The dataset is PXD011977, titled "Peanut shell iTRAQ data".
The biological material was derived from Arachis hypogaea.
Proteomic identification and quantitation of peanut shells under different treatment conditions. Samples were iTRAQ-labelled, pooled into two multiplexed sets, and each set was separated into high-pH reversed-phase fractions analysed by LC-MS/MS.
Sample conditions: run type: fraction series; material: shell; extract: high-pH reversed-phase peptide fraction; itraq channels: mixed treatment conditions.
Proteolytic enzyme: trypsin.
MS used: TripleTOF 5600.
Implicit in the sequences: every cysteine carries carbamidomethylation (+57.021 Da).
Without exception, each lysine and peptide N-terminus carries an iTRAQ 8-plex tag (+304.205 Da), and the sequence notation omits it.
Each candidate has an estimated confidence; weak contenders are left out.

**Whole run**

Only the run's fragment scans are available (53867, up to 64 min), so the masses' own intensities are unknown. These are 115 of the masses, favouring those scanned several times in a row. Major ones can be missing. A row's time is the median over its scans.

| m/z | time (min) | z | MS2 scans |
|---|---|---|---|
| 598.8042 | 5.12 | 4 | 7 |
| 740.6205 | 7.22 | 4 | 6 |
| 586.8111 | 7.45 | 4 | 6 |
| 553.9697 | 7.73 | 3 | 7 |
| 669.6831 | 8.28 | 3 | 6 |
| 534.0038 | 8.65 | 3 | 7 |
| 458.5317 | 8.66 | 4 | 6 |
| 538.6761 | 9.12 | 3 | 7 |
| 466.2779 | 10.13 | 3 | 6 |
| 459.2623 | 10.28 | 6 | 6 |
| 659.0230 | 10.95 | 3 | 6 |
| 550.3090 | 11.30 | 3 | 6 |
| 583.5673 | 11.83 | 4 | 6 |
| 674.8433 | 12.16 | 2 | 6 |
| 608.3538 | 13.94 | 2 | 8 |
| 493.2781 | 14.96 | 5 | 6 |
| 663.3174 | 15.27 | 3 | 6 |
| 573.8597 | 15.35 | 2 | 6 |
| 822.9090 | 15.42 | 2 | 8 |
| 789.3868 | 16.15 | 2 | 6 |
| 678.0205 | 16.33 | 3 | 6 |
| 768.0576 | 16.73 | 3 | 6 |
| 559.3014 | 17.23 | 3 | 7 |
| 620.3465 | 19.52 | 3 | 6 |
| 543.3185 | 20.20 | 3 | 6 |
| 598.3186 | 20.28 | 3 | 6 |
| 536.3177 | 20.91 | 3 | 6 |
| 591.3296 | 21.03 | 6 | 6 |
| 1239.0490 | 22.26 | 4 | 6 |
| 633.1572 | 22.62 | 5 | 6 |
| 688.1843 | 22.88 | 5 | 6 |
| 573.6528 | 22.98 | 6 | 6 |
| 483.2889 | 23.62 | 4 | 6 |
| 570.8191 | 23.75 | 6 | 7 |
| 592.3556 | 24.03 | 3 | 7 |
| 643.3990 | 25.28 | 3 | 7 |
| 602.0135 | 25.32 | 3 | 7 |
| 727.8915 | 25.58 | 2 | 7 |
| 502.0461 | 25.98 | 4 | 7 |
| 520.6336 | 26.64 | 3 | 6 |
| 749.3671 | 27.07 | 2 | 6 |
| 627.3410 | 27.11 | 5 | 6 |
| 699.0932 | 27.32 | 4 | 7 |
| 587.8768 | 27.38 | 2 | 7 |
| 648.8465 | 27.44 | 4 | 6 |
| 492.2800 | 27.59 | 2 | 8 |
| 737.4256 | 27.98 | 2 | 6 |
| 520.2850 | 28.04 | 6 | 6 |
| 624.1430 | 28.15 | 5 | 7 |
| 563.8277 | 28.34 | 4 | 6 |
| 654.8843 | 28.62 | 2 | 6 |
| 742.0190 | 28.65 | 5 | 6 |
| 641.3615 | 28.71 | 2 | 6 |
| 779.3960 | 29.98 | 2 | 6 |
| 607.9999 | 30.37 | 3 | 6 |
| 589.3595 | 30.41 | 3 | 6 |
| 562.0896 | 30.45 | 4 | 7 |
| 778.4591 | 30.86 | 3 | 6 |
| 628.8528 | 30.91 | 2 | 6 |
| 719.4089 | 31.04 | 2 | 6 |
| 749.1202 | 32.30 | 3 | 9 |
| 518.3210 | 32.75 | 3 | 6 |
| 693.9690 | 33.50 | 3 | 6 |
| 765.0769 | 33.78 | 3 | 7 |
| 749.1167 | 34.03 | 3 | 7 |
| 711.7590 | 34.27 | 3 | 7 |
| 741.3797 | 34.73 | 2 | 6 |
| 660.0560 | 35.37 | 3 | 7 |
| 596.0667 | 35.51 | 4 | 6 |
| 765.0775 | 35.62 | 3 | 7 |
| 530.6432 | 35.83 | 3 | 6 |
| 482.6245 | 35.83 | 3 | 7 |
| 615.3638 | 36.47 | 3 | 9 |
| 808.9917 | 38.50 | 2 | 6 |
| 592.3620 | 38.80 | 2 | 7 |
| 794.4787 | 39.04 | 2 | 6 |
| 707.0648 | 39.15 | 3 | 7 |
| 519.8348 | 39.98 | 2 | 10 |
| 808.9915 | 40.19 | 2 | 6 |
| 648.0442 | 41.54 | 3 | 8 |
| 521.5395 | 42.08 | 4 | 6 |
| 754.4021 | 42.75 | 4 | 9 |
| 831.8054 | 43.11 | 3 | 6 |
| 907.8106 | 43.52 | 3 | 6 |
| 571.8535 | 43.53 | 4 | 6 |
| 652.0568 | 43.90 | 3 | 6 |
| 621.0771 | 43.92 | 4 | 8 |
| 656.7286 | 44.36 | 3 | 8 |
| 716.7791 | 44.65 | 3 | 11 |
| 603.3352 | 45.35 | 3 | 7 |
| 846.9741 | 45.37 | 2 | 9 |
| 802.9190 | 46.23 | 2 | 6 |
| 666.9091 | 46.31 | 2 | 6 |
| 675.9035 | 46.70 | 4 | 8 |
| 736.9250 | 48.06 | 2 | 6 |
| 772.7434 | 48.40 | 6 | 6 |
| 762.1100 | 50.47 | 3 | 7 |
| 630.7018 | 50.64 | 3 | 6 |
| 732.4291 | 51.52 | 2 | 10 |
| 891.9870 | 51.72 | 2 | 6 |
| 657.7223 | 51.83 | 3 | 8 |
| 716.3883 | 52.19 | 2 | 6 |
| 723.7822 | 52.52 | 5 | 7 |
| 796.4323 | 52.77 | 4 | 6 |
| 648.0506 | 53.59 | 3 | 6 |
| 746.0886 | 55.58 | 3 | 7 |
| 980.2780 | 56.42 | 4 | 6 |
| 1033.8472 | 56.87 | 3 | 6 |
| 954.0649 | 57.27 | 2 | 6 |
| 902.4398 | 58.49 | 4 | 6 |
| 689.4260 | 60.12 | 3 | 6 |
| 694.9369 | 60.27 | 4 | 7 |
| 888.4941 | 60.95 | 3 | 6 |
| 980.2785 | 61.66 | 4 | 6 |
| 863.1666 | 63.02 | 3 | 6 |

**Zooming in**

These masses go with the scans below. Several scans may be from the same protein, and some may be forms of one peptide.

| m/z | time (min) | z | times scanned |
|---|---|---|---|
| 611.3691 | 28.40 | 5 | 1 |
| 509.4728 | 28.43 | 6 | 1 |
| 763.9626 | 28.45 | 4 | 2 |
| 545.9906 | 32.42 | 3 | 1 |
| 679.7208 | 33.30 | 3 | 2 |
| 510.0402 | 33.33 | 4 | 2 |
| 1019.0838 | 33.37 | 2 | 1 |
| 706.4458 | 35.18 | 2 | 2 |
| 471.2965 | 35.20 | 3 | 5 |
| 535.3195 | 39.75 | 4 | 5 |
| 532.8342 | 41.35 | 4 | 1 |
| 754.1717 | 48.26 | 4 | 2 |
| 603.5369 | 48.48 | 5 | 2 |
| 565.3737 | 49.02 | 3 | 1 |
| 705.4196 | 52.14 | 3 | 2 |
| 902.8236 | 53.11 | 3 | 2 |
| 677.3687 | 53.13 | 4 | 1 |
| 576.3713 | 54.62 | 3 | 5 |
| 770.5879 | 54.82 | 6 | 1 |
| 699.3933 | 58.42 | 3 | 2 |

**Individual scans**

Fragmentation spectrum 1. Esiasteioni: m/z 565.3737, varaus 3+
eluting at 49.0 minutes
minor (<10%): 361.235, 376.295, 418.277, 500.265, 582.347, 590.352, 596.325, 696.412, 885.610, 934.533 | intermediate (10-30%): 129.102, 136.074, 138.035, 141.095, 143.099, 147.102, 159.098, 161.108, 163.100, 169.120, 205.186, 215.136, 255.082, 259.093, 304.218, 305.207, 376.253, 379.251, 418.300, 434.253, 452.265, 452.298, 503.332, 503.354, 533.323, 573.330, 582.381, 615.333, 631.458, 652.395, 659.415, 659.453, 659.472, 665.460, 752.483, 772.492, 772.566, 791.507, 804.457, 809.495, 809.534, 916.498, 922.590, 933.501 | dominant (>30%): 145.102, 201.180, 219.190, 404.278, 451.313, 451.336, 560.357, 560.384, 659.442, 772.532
Peak labels: 404.278 [b(1)]; 451.313 [y(1)]; 503.354 [b(2)]; 659.442 [b(4)]; 665.460 [y(3)]; 752.483 [y(4)]; 772.532 [b(5)]; 791.507 [y(5)-H2O]; 809.495 [y(5)]; 885.610 [b(6)]; 922.590 [y(6)]
Peptide candidates:
#1 VVGVLLGSTLK - almost certain, 98%

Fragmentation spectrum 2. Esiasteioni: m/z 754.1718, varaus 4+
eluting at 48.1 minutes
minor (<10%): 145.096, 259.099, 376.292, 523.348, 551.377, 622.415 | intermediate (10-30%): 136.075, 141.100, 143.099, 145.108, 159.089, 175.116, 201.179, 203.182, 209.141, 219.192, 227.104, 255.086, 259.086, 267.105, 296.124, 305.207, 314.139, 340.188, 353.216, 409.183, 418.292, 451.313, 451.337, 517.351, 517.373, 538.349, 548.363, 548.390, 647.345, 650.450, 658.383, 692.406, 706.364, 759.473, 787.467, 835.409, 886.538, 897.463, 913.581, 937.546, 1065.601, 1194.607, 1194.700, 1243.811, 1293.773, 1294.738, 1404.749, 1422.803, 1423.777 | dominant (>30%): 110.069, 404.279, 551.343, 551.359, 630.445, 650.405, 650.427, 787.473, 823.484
Peak labels: 110.069 [imm(H)]; 175.116 [y(1)]; 376.292 [a(1)]; 404.279 [b(1)]; 409.183 [internal-AAHE]; 523.348 [a(2)]; 538.349 [y(4)]; 551.343 [b(2)]; 622.415 [a(3)]; 650.427 [b(3)]; 692.406 [b(10)(2+)]; 759.473 [a(4)]; 787.473 [b(4)]; 823.484 [y(7)]; 886.538 [b(5)]; 1065.601 [y(9)]; 1294.738 [b(9)-H2O]; 1404.749 [y(12)-H2O]
Peptide candidates:
#1 VFVHVPSEIAAHEVEEIGVEHLLR - highly likely, 90%

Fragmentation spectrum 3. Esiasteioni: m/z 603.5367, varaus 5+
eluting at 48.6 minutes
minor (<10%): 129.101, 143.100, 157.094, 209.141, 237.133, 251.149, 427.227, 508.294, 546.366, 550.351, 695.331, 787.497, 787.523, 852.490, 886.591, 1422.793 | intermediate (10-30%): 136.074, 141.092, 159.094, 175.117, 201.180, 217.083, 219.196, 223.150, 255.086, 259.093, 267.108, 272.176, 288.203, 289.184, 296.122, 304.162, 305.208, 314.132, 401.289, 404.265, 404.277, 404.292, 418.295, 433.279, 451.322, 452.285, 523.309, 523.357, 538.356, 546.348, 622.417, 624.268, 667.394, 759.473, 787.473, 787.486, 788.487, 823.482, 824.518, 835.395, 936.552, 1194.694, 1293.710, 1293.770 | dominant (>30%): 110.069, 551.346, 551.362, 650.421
The same neutral mass as scan 2, in a different charge state. Shared peaks include scan 2's b(1), b(2), b(3), b(4), y(1), y(4) and y(7).
Peak labels: 110.069 [imm(H)]; 175.117 [y(1)]; 288.203 [y(2)]; 296.122 [internal-PSE-H2O]; 314.132 [internal-PSE]; 401.289 [y(3)]; 404.277 [b(1)]; 523.357 [a(2)]; 538.356 [y(4)]; 551.346 [b(2)]; 622.417 [a(3)]; 650.421 [b(3)]; 667.394 [y(5)]; 787.473 [b(4)]; 823.482 [y(7)]; 936.552 [y(8)]; 1293.710 [y(11)]
Peptide candidates:
#1 VFVHVPSEIAAHEVEEIGVEHLLR - almost certain, 99%

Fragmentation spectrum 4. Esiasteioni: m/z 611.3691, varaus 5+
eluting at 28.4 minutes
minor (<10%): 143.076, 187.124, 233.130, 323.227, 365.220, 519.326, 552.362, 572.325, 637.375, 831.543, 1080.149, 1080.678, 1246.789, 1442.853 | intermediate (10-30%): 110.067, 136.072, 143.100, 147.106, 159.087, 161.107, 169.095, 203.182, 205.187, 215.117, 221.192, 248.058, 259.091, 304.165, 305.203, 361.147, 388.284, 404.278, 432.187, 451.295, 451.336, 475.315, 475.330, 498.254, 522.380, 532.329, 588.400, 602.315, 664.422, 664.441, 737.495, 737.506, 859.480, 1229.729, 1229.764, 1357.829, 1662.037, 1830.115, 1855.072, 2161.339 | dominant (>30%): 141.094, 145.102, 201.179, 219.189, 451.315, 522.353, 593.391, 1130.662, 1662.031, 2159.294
Peak labels: 451.315 [y(1)]; 498.254 [internal-PALTN[+0.9840]]; 522.353 [y(2)]; 593.391 [y(3)]; 664.422 [y(4)]; 737.506 [b(1)]; 1080.149 [b(11)(2+)]; 1130.662 [b(4)]; 1229.729 [b(5)]; 1662.037 [b(6)]; 1830.115 [b(8)]; 2159.294 [b(11)]
Peptide candidates:
#1 KYTEVKPALTN[+0.9840]MVAAAK - highly likely, 85%
#2 KYTEVKPALTNMVAAAK via the M+1 peak - less likely, 10%
The extra dalton could be deamidation or an isotope peak.

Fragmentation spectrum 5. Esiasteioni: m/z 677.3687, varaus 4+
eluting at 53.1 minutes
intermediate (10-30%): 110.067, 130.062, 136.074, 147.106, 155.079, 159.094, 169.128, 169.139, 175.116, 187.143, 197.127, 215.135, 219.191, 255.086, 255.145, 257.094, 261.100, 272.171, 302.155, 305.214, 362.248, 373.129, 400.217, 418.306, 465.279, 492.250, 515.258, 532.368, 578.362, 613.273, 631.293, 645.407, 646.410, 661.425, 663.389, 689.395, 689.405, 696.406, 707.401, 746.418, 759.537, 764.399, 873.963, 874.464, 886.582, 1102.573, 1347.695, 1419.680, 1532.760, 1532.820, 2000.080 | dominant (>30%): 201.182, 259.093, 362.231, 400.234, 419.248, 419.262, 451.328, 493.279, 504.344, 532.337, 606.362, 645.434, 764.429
Peak labels: 159.094 [imm(W)]; 175.116 [y(1)]; 255.145 [y(2)-NH3]; 272.171 [y(2)]; 305.214 [tag ion]; 362.231 [b(1)]; 400.234 [y(3)]; 465.279 [a(2)]; 493.279 [b(2)]; 515.258 [y(4)]; 578.362 [a(3)]; 606.362 [b(3)]; 689.395 [b(4)-H2O]; 707.401 [b(4)]; 746.418 [b(5)-H2O]; 764.429 [b(5)]; 873.963 [y(14)(2+)]; 874.464 [y(14)(2+) isotope]; 1419.680 [y(11)]; 1532.760 [y(12)]
Peptide candidates:
#1 GMLTGPVTILNWSFVRN[+0.9840]DQPR - more likely than not, 80%
#2 GMLTGPVTILN[+0.9840]WSFVRNDQPR - less likely, 15%
Localization is not certain.

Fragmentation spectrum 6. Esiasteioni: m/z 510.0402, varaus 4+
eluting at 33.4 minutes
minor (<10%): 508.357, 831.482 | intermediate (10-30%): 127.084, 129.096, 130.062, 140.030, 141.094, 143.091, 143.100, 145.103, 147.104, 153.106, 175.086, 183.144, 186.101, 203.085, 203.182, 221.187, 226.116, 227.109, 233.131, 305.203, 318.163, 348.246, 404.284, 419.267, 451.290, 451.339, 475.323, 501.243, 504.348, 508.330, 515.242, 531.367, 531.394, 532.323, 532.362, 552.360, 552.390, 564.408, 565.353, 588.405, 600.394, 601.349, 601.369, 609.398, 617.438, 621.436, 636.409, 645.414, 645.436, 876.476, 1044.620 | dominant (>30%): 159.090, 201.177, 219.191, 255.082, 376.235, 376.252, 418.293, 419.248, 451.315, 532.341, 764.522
Peak labels: 159.090 [imm(W)]; 419.248 [b(1)]; 451.315 [y(1)]; 504.348 [a(2)]; 532.341 [b(2)]; 564.408 [y(2)]; 617.438 [a(3)]; 621.436 [y(3)]; 645.414 [b(3)]; 1044.620 [b(6)]
Peptide candidates:
#1 NILWVNPDCGLK - almost certain, 99%

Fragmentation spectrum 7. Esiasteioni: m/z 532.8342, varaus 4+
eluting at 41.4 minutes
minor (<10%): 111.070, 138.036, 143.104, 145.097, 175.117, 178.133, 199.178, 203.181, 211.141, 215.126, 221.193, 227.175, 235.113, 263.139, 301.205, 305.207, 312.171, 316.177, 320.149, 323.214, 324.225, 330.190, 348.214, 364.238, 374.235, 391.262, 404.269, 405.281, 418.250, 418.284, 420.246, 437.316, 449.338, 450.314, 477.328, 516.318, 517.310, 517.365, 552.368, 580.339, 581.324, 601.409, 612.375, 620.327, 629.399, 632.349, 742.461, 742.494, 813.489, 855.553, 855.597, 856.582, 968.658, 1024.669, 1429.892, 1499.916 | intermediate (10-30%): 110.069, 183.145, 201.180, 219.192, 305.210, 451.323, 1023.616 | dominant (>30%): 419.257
Peak labels: 110.069 [imm(H)]; 111.070 [imm(H) isotope]; 227.175 [internal-IL]; 364.238 [internal-LLH]; 391.262 [a(1)]; 419.257 [b(1)]; 437.316 [internal-PILL]; 451.323 [y(1)]; 516.318 [b(2)]; 552.368 [y(2)]; 601.409 [a(3)]; 612.375 [b(3)-NH3]; 629.399 [b(3)]; 742.494 [b(4)]; 813.489 [y(5)]; 855.553 [b(5)]; 968.658 [b(6)]; 1023.616 [y(7)]; 1429.892 [b(11)]; 1499.916 [y(11)]
Peptide candidates:
#1 NPILLLHPLGGFTK - almost certain, 99%

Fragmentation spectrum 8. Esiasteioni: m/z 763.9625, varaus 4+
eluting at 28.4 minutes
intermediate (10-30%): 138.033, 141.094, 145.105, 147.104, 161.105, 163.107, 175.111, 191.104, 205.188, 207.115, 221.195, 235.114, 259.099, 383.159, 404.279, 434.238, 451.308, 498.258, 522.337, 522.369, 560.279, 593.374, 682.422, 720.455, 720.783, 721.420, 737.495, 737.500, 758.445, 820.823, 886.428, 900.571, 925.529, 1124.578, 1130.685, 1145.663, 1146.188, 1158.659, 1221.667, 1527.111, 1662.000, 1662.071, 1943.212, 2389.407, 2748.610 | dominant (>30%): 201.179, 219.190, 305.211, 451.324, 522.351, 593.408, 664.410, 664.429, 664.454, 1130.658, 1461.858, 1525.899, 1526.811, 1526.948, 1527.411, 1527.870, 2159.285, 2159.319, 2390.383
Same neutral mass as scan 4, in a different charge state and at about the same time. Shared peaks include that scan's b(1), b(4), b(11), y(1), y(2) and y(4).
Peak labels: 305.211 [tag ion]; 451.324 [y(1)]; 498.258 [internal-PALTN[+0.9840]]; 522.351 [y(2)]; 664.429 [y(4)]; 737.500 [b(1)]; 820.823 [b(14)(3+)]; 900.571 [b(2)]; 1130.658 [b(4)]; 1145.663 [b(12)(2+)]; 1158.659 [y(16)(2+)]; 1943.212 [b(9)]; 2159.285 [b(11)]; 2389.407 [b(13)]
Peptide candidates:
#1 KYTEVKPALTN[+0.9840]MVAAAK - highly likely, 85%

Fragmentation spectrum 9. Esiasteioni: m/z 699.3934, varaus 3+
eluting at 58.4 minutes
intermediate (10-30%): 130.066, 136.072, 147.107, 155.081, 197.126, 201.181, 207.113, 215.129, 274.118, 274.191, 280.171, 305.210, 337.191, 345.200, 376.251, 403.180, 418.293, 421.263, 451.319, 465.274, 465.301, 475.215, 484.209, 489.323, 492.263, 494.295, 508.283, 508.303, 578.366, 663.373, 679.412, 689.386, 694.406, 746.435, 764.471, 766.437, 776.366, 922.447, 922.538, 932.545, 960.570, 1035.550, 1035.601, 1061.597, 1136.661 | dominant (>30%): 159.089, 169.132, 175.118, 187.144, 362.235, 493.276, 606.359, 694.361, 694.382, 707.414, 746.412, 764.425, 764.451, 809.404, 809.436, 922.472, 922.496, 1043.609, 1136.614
Peak labels: 155.081 [internal-GP]; 159.089 [imm(W)]; 175.118 [y(1)]; 274.118 [internal-WS]; 274.191 [y(2)]; 362.235 [b(1)]; 421.263 [y(3)]; 465.274 [a(2)]; 493.276 [b(2)]; 508.283 [y(4)]; 578.366 [a(3)]; 606.359 [b(3)]; 679.412 [a(4)]; 689.386 [b(4)-H2O]; 694.361 [y(5)]; 707.414 [b(4)]; 746.412 [b(5)-H2O]; 764.425 [b(5)]; 809.404 [y(6)]; 922.472 [y(7)]; 1035.550 [y(8)]; 1061.597 [b(8)]; 1136.614 [y(9)]
Peptide candidates:
#1 GMLTGPVTILN[+0.9840]WSFVR - almost certain, 99%

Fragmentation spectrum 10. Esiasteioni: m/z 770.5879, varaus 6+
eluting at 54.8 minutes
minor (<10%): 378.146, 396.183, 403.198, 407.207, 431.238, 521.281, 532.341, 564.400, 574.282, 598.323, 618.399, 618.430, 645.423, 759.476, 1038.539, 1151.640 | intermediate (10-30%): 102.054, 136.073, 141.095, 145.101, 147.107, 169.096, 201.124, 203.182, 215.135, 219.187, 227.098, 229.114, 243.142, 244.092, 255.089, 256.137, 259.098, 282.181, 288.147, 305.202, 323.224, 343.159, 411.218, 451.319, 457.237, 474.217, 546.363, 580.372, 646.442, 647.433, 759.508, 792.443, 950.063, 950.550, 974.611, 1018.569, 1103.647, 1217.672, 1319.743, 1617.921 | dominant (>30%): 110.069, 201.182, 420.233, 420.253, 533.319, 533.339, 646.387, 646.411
Peak labels: 102.054 [imm(E)]; 110.069 [imm(H)]; 136.073 [imm(Y)]; 282.181 [internal-PAI]; 343.159 [internal-ENV]; 407.207 [internal-THPA]; 420.233 [b(1)]; 451.319 [y(1)]; 533.319 [b(2)]; 646.411 [b(3)]; 792.443 [y(4)]; 950.063 [y(15)(2+)]; 1018.569 [y(16)(2+)]; 1217.672 [b(9)]; 1617.921 [y(12)]
Peptide candidates:
#1 DIIISGAENISSVEIENVMYTHPAILEASVVARPDEK - highly likely, 90%

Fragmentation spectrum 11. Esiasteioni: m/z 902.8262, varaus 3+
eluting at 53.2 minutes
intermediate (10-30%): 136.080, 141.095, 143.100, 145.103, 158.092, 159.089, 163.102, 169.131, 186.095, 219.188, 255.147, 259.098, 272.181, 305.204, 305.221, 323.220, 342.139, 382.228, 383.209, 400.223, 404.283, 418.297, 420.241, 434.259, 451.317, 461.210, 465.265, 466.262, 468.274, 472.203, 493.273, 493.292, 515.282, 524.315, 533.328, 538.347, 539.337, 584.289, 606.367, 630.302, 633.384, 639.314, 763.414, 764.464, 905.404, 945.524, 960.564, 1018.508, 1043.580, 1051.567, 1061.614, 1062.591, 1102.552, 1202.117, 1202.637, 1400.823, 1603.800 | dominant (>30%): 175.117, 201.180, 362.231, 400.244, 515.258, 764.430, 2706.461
Relative to scan 9, the neutral mass is about 610.30 Da heavier. Shared peaks include scan 9's b(1), b(2), b(3), b(5), b(8) and y(1).
Peak labels: 158.092 [y(1)-NH3]; 159.089 [imm(W)]; 175.117 [y(1)]; 255.147 [y(2)-NH3]; 362.231 [b(1)]; 383.209 [y(3)-NH3]; 400.223 [y(3)]; 493.273 [b(2)]; 515.258 [y(4)]; 606.367 [b(3)]; 764.430 [b(5)]; 960.564 [b(7)]; 1043.580 [b(8)-H2O]; 1061.614 [b(8)]
Peptide candidates:
#1 GMLTGPVTILNWSFVRN[+0.9840]DQPR - more likely than not, 70%
#2 GMLTGPVTILNWSFVRNDQPR via the M+1 peak - less likely, 15%
The extra dalton could be deamidation or an isotope peak.

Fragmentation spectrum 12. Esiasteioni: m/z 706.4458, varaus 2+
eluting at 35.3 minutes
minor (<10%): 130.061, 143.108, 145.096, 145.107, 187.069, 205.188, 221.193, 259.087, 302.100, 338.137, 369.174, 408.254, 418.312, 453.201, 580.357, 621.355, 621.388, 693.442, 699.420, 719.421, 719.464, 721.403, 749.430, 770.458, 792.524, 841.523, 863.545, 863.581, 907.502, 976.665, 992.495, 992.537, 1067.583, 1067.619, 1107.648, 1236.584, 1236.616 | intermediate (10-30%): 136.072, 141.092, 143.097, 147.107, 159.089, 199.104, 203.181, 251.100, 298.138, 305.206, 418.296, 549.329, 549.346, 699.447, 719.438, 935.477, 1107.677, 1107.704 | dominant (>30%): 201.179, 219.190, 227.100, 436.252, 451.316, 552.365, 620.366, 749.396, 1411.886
Peak labels: 408.254 [a(1)]; 436.252 [b(1)]; 451.316 [y(1)]; 549.329 [b(2)]; 580.357 [y(2)]; 620.366 [b(3)]; 693.442 [y(3)]; 719.438 [b(4)]; 863.545 [y(5)]
Peptide candidates:
#1 MLAVLEK - almost certain, 98%

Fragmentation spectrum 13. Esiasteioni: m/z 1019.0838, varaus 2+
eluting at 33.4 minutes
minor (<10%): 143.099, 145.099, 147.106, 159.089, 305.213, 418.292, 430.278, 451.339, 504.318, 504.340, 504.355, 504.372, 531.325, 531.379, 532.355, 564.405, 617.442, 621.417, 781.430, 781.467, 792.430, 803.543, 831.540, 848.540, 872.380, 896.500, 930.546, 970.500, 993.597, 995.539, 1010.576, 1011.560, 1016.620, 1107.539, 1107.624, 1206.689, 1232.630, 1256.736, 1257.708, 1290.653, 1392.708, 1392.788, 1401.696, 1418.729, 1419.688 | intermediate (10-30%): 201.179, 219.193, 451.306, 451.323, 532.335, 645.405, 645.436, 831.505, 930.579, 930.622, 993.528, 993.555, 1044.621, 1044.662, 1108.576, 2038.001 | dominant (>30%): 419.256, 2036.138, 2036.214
The same neutral mass as scan 6, in a different charge state and at about the same time. The peaks in common include scan 6's b(1), b(2), b(6), y(1) and y(2).
Peak labels: 159.089 [imm(W)]; 305.213 [tag ion]; 419.256 [b(1)]; 451.323 [y(1)]; 504.340 [a(2)]; 532.335 [b(2)]; 564.405 [y(2)]; 621.417 [y(3)]; 645.436 [b(3)]; 781.467 [y(4)]; 831.505 [b(4)]; 930.579 [b(5)]; 993.528 [y(6)]; 1010.576 [prec-NH3(2+)]; 1016.620 [a(6)]; 1044.621 [b(6)]; 1392.708 [y(9)]
Peptide candidates:
#1 NILWVNPDCGLK - almost certain, 99%

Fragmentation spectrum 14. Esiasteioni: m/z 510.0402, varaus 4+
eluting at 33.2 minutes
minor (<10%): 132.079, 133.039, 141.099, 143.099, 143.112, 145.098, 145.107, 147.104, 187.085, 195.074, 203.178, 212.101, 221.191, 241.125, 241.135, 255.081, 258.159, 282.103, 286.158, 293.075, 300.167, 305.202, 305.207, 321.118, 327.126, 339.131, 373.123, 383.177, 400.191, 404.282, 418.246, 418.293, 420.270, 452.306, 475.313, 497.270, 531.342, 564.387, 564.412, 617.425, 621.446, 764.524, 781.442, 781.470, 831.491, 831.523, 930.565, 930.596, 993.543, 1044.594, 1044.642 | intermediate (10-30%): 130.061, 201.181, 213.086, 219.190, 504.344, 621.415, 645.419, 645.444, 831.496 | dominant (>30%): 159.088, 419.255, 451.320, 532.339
Same precursor as scan 6 and at about the same time. The peaks in common include that scan's b(1), b(2), b(3), y(1) and y(2).
Peak labels: 212.101 [internal-NP]; 213.086 [internal-PD]; 300.167 [internal-LW]; 327.126 [internal-NPD]; 419.255 [b(1)]; 451.320 [y(1)]; 497.270 [y(6)(2+)]; 504.344 [a(2)]; 532.339 [b(2)]; 564.412 [y(2)]; 617.425 [a(3)]; 621.415 [y(3)]; 645.419 [b(3)]; 781.442 [y(4)]; 831.496 [b(4)]; 930.565 [b(5)]; 993.543 [y(6)]; 1044.594 [b(6)]
Peptide candidates:
#1 NILWVNPDCGLK - almost certain, 99%

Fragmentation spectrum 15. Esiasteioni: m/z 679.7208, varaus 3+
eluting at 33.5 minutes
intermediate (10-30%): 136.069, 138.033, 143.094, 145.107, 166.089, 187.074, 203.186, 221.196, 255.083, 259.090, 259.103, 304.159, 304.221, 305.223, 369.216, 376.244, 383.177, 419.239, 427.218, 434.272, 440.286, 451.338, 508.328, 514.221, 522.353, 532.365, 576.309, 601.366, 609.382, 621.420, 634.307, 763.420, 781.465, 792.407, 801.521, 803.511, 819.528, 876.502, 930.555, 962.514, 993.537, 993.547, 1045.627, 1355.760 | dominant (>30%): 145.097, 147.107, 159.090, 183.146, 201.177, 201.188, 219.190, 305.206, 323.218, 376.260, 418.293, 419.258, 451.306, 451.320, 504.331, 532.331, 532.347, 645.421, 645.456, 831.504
The same neutral mass as scan 6, at another charge and at about the same time. Recurring here: scan 6's b(1), b(2), b(3) and y(1).
Peak labels: 159.090 [imm(W)]; 419.258 [b(1)]; 451.320 [y(1)]; 532.347 [b(2)]; 621.420 [y(3)]; 645.421 [b(3)]; 781.465 [y(4)]; 803.511 [a(4)]; 831.504 [b(4)]; 930.555 [b(5)]; 993.537 [y(6)]
Peptide candidates:
#1 NILWVNPDCGLK - almost certain, 99%

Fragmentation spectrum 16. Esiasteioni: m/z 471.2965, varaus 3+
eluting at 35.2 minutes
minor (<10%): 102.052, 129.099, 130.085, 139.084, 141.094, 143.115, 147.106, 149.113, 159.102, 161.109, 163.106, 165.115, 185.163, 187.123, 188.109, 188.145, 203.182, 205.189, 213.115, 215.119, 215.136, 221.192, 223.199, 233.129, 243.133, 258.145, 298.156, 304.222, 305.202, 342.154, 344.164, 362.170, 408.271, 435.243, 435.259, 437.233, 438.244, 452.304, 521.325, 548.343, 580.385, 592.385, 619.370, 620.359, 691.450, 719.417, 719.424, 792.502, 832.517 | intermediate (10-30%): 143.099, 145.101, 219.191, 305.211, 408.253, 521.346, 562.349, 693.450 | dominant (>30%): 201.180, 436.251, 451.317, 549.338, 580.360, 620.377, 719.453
Same neutral mass as scan 12, at another charge and at about the same time. Recurring here: that scan's b(1), b(2), b(3), b(4), y(1), y(2) and y(3).
Peak labels: 215.136 [internal-LE-CO]; 243.133 [internal-LE]; 305.211 [tag ion]; 408.253 [a(1)]; 436.251 [b(1)]; 451.317 [y(1)]; 521.346 [a(2)]; 549.338 [b(2)]; 562.349 [y(2)-H2O]; 580.360 [y(2)]; 592.385 [a(3)]; 620.377 [b(3)]; 691.450 [a(4)]; 693.450 [y(3)]; 719.453 [b(4)]; 792.502 [y(4)]; 832.517 [b(5)]
Peptide candidates:
#1 MLAVLEK - almost certain, 98%

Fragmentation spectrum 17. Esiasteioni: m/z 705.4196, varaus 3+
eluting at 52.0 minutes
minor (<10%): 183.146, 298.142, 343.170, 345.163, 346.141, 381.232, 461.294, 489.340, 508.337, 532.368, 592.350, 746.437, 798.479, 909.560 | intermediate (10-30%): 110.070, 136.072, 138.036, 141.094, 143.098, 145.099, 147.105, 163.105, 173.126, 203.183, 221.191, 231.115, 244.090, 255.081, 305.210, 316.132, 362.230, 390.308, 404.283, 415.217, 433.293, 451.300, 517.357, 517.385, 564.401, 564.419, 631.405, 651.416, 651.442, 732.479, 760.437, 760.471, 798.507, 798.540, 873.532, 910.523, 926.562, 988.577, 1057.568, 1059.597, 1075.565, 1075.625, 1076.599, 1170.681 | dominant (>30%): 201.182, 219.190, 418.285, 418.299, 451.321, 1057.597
Peak labels: 305.210 [tag ion]; 390.308 [a(1)]; 418.299 [b(1)]; 451.321 [y(1)]; 517.357 [b(2)]; 564.401 [y(2)]; 631.405 [b(3)]; 651.442 [y(3)]; 760.437 [b(4)]; 798.507 [y(4)]; 873.532 [b(5)]; 926.562 [y(5)]; 988.577 [b(6)]; 1057.597 [b(7)-H2O]; 1170.681 [b(8)-H2O]
Peptide candidates:
#1 IVNELDSIQFSIK - almost certain, 99%

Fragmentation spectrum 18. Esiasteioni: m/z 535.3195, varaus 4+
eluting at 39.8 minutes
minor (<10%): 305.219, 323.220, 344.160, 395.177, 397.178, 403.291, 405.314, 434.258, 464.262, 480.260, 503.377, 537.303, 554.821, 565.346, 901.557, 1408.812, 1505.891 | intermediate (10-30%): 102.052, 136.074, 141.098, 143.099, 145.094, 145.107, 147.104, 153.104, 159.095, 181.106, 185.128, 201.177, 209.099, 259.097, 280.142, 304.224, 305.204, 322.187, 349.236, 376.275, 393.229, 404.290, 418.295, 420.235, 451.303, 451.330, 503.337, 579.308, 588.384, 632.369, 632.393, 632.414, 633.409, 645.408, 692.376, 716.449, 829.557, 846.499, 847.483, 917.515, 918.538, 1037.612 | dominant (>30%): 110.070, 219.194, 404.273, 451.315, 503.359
Peak labels: 110.070 [imm(H)]; 280.142 [internal-AHA]; 322.187 [internal-LAH]; 393.229 [internal-ALAH]; 404.290 [b(1)]; 451.315 [y(1)]; 503.359 [b(2)]; 554.821 [y(8)(2+)]; 588.384 [y(2)]; 632.393 [b(3)]; 645.408 [y(3)]; 716.449 [y(4)]; 846.499 [b(5)]; 917.515 [b(6)]; 1037.612 [y(7)]
Peptide candidates:
#1 VVEVN[+0.9840]ALAHALAGHK - highly likely, 95%

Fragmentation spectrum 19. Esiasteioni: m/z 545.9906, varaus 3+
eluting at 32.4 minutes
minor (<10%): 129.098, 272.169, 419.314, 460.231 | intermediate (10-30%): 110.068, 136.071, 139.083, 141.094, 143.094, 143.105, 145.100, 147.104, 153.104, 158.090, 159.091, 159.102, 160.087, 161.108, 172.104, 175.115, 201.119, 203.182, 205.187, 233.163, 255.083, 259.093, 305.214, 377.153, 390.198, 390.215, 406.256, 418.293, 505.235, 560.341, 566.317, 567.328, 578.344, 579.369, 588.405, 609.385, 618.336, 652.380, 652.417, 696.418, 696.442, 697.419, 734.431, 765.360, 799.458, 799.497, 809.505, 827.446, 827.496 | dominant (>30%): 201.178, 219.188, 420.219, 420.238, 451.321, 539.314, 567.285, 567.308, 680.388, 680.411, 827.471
Peak labels: 305.214 [tag ion]; 420.238 [b(1)]; 451.321 [y(1)]; 539.314 [a(2)]; 567.308 [b(2)]; 609.385 [y(3)]; 680.388 [b(3)]; 696.418 [y(4)]; 809.505 [y(5)]; 827.471 [b(4)]
Peptide candidates:
#1 DFLFISGTK - almost certain, 99%

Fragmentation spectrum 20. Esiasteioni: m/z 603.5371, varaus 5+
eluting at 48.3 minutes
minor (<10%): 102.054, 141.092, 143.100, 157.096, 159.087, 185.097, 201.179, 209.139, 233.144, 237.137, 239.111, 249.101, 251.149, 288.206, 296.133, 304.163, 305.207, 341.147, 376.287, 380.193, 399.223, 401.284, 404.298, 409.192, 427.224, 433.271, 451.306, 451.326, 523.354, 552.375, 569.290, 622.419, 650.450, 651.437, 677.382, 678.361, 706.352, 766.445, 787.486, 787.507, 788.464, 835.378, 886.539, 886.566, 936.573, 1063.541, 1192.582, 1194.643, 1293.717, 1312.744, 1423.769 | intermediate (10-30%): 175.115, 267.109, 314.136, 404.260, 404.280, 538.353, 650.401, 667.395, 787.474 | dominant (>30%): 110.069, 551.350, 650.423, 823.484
The same precursor as scan 3 and at about the same time. The peaks in common include scan 3's b(3), b(4), y(2), y(3), y(4), y(5), y(7) and y(11).
Peak labels: 102.054 [imm(E)]; 110.069 [imm(H)]; 157.096 [internal-GV]; 209.139 [internal-VH-CO]; 237.137 [internal-VH]; 249.101 [internal-HE-H2O]; 251.149 [internal-HL]; 267.109 [internal-HE]; 288.206 [y(2)]; 314.136 [internal-PSE]; 376.287 [a(1)]; 380.193 [internal-EHL]; 399.223 [internal-EIGV]; 401.284 [y(3)]; 404.280 [b(1)]; 523.354 [a(2)]; 538.353 [y(4)]; 551.350 [b(2)]; 569.290 [internal-PSEIAA]; 622.419 [a(3)]; 650.423 [b(3)]; 667.395 [y(5)]; 766.445 [y(6)]; 787.474 [b(4)]; 823.484 [y(7)]; 886.539 [b(5)]; 936.573 [y(8)]; 1194.643 [y(10)]; 1293.717 [y(11)]; 1312.744 [b(9)]
Peptide candidates:
#1 VFVHVPSEIAAHEVEEIGVEHLLR - almost certain, 99%

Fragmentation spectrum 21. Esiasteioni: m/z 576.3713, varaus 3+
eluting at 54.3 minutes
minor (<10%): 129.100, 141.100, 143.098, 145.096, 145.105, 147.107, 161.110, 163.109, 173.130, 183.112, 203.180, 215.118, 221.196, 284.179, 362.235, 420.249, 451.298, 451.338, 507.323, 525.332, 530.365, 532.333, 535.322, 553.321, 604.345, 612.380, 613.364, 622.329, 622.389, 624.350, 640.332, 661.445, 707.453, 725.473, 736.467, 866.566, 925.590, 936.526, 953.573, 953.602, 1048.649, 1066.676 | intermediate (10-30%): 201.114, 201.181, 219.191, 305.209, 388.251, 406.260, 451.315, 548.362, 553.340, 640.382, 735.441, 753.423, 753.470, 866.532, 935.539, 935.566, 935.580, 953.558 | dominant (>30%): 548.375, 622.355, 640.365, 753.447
Peak labels: 406.260 [b(1)]; 451.315 [y(1)]; 525.332 [a(2)]; 535.322 [b(2)-H2O]; 548.375 [y(2)]; 553.321 [b(2)]; 622.355 [b(3)-H2O]; 640.365 [b(3)]; 661.445 [y(3)]; 735.441 [b(4)-H2O]; 753.447 [b(4)]; 866.532 [b(5)]; 935.539 [b(6)-H2O]; 953.558 [b(6)]; 1048.649 [b(7)-H2O]
Peptide candidates:
#1 TFSLLSLLPK - almost certain, 99%

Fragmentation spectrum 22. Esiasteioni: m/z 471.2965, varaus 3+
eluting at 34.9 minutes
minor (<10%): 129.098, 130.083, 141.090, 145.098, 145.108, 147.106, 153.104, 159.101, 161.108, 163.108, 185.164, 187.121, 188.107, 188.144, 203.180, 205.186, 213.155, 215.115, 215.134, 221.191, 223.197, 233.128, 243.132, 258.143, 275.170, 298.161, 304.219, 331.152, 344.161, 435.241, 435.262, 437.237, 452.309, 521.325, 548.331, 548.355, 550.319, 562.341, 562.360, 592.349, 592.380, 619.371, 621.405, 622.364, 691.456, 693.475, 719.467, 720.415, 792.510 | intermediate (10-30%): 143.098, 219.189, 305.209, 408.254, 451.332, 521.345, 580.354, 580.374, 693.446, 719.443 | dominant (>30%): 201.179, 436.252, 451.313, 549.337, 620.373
The same precursor as scan 16 and at about the same time. Shared peaks include that scan's b(1), b(2), b(3), b(4), y(1), y(2), y(3) and y(4).
Peak labels: 243.132 [internal-LE]; 408.254 [a(1)]; 436.252 [b(1)]; 451.313 [y(1)]; 521.345 [a(2)]; 549.337 [b(2)]; 562.341 [y(2)-H2O]; 580.354 [y(2)]; 592.380 [a(3)]; 620.373 [b(3)]; 693.446 [y(3)]; 719.443 [b(4)]; 792.510 [y(4)]
Peptide candidates:
#1 MLAVLEK - almost certain, 99%

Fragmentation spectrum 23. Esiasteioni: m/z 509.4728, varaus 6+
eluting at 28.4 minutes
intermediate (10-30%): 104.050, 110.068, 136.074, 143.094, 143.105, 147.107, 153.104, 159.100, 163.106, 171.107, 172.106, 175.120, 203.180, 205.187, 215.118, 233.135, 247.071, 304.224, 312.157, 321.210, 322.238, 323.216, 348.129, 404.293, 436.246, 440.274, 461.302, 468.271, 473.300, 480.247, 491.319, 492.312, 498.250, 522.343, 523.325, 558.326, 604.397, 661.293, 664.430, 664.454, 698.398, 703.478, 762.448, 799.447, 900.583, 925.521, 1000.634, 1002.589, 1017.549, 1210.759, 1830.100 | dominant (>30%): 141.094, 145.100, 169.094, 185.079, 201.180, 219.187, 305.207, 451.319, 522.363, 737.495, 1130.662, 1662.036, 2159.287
Relative to scan 4, the neutral mass is about 1.02 Da lighter. Recurring here: scan 4's b(4), b(6), b(8), y(1), y(2) and y(4).
Peak labels: 136.074 [imm(Y)]; 451.319 [y(1)]; 492.312 [b(3)-H2O(2+)]; 522.363 [y(2)]; 664.430 [y(4)]; 900.583 [b(2)]; 1130.662 [b(4)]; 1662.036 [b(6)]; 1830.100 [b(8)]
Peptide candidates:
#1 KYTEVKPALTNMVAAAK - highly likely, 85%

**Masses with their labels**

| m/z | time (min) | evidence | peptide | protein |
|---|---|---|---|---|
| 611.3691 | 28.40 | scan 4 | KYTEVKPALTN[+0.9840]MVAAAK | 5-methyltetrahydropteroyltriglutamate--homocysteine S-methyltransferase (A0A444YR86) |
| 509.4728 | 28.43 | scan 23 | KYTEVKPALTNMVAAAK | 5-methyltetrahydropteroyltriglutamate--homocysteine S-methyltransferase (A0A444YR86) |
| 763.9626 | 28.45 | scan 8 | KYTEVKPALTN[+0.9840]MVAAAK | 5-methyltetrahydropteroyltriglutamate--homocysteine S-methyltransferase (A0A444YR86) |
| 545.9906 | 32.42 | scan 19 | DFLFISGTK | sulfate adenylyltransferase (A0A444XW34) |
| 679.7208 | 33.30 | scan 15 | NILWVNPDCGLK | 5-methyltetrahydropteroyltriglutamate--homocysteine S-methyltransferase (A0A444YR86) |
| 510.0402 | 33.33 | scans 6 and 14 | NILWVNPDCGLK | 5-methyltetrahydropteroyltriglutamate--homocysteine S-methyltransferase (A0A444YR86) |
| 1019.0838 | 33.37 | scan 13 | NILWVNPDCGLK | 5-methyltetrahydropteroyltriglutamate--homocysteine S-methyltransferase (A0A444YR86) |
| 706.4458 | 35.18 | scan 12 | MLAVLEK | 5-methyltetrahydropteroyltriglutamate--homocysteine S-methyltransferase (A0A444YR86) |
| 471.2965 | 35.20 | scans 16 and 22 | MLAVLEK | 5-methyltetrahydropteroyltriglutamate--homocysteine S-methyltransferase (A0A444YR86) |
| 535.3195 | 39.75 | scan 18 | VVEVN[+0.9840]ALAHALAGHK | 5-methyltetrahydropteroyltriglutamate--homocysteine S-methyltransferase (A0A444YR86) |
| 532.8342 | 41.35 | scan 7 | NPILLLHPLGGFTK | a variant or close relative of sulfate adenylyltransferase (A0A444XW34) |
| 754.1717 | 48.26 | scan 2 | VFVHVPSEIAAHEVEEIGVEHLLR | MPN domain-containing protein (A0A445C5K9) |
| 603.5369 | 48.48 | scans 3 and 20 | VFVHVPSEIAAHEVEEIGVEHLLR | MPN domain-containing protein (A0A445C5K9) |
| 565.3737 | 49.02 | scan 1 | VVGVLLGSTLK | a variant or close relative of MPN domain-containing protein (A0A445C5K9) |
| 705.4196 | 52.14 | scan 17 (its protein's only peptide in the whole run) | IVNELDSIQFSIK | t-SNARE coiled-coil homology domain-containing protein (A0A445DUH0) (rests on one peptide) |
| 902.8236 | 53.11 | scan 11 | GMLTGPVTILNWSFVRN[+0.9840]DQPR (uncertain) | 5-methyltetrahydropteroyltriglutamate--homocysteine S-methyltransferase (A0A444YR86) |
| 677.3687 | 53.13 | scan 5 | GMLTGPVTILNWSFVRN[+0.9840]DQPR (site uncertain) | 5-methyltetrahydropteroyltriglutamate--homocysteine S-methyltransferase (A0A444YR86) |
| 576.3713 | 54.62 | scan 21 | TFSLLSLLPK | 5-methyltetrahydropteroyltriglutamate--homocysteine S-methyltransferase (A0A444YR86) |
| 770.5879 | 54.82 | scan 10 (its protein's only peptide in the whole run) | DIIISGAENISSVEIENVMYTHPAILEASVVARPDEK | Acetate/butyrate--CoA ligase AAE7, peroxisomal (A0A445AWH6) (rests on one peptide) |
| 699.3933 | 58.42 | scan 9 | GMLTGPVTILN[+0.9840]WSFVR | 5-methyltetrahydropteroyltriglutamate--homocysteine S-methyltransferase (A0A444YR86) |

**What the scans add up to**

- Scans 1, 2, 3 and 20: 2 peptides of MPN domain-containing protein (Ahy_A07g031978, A0A445C5K9) or of its close relatives.
- Scans 4, 5, 6, 8, 9, 11, 12, 13, 14, 15, 16, 18, 21, 22 and 23: 7 peptides of 5-methyltetrahydropteroyltriglutamate--homocysteine S-methyltransferase (Ahy_B06g084100, A0A444YR86). These scans cover residues 211-220, 396-410, 594-614, 756-774 and 777-793 of its 801 residues.
- Scans 7 and 19: 2 peptides of sulfate adenylyltransferase (Ahy_B09g100174, A0A444XW34) or of its close relatives.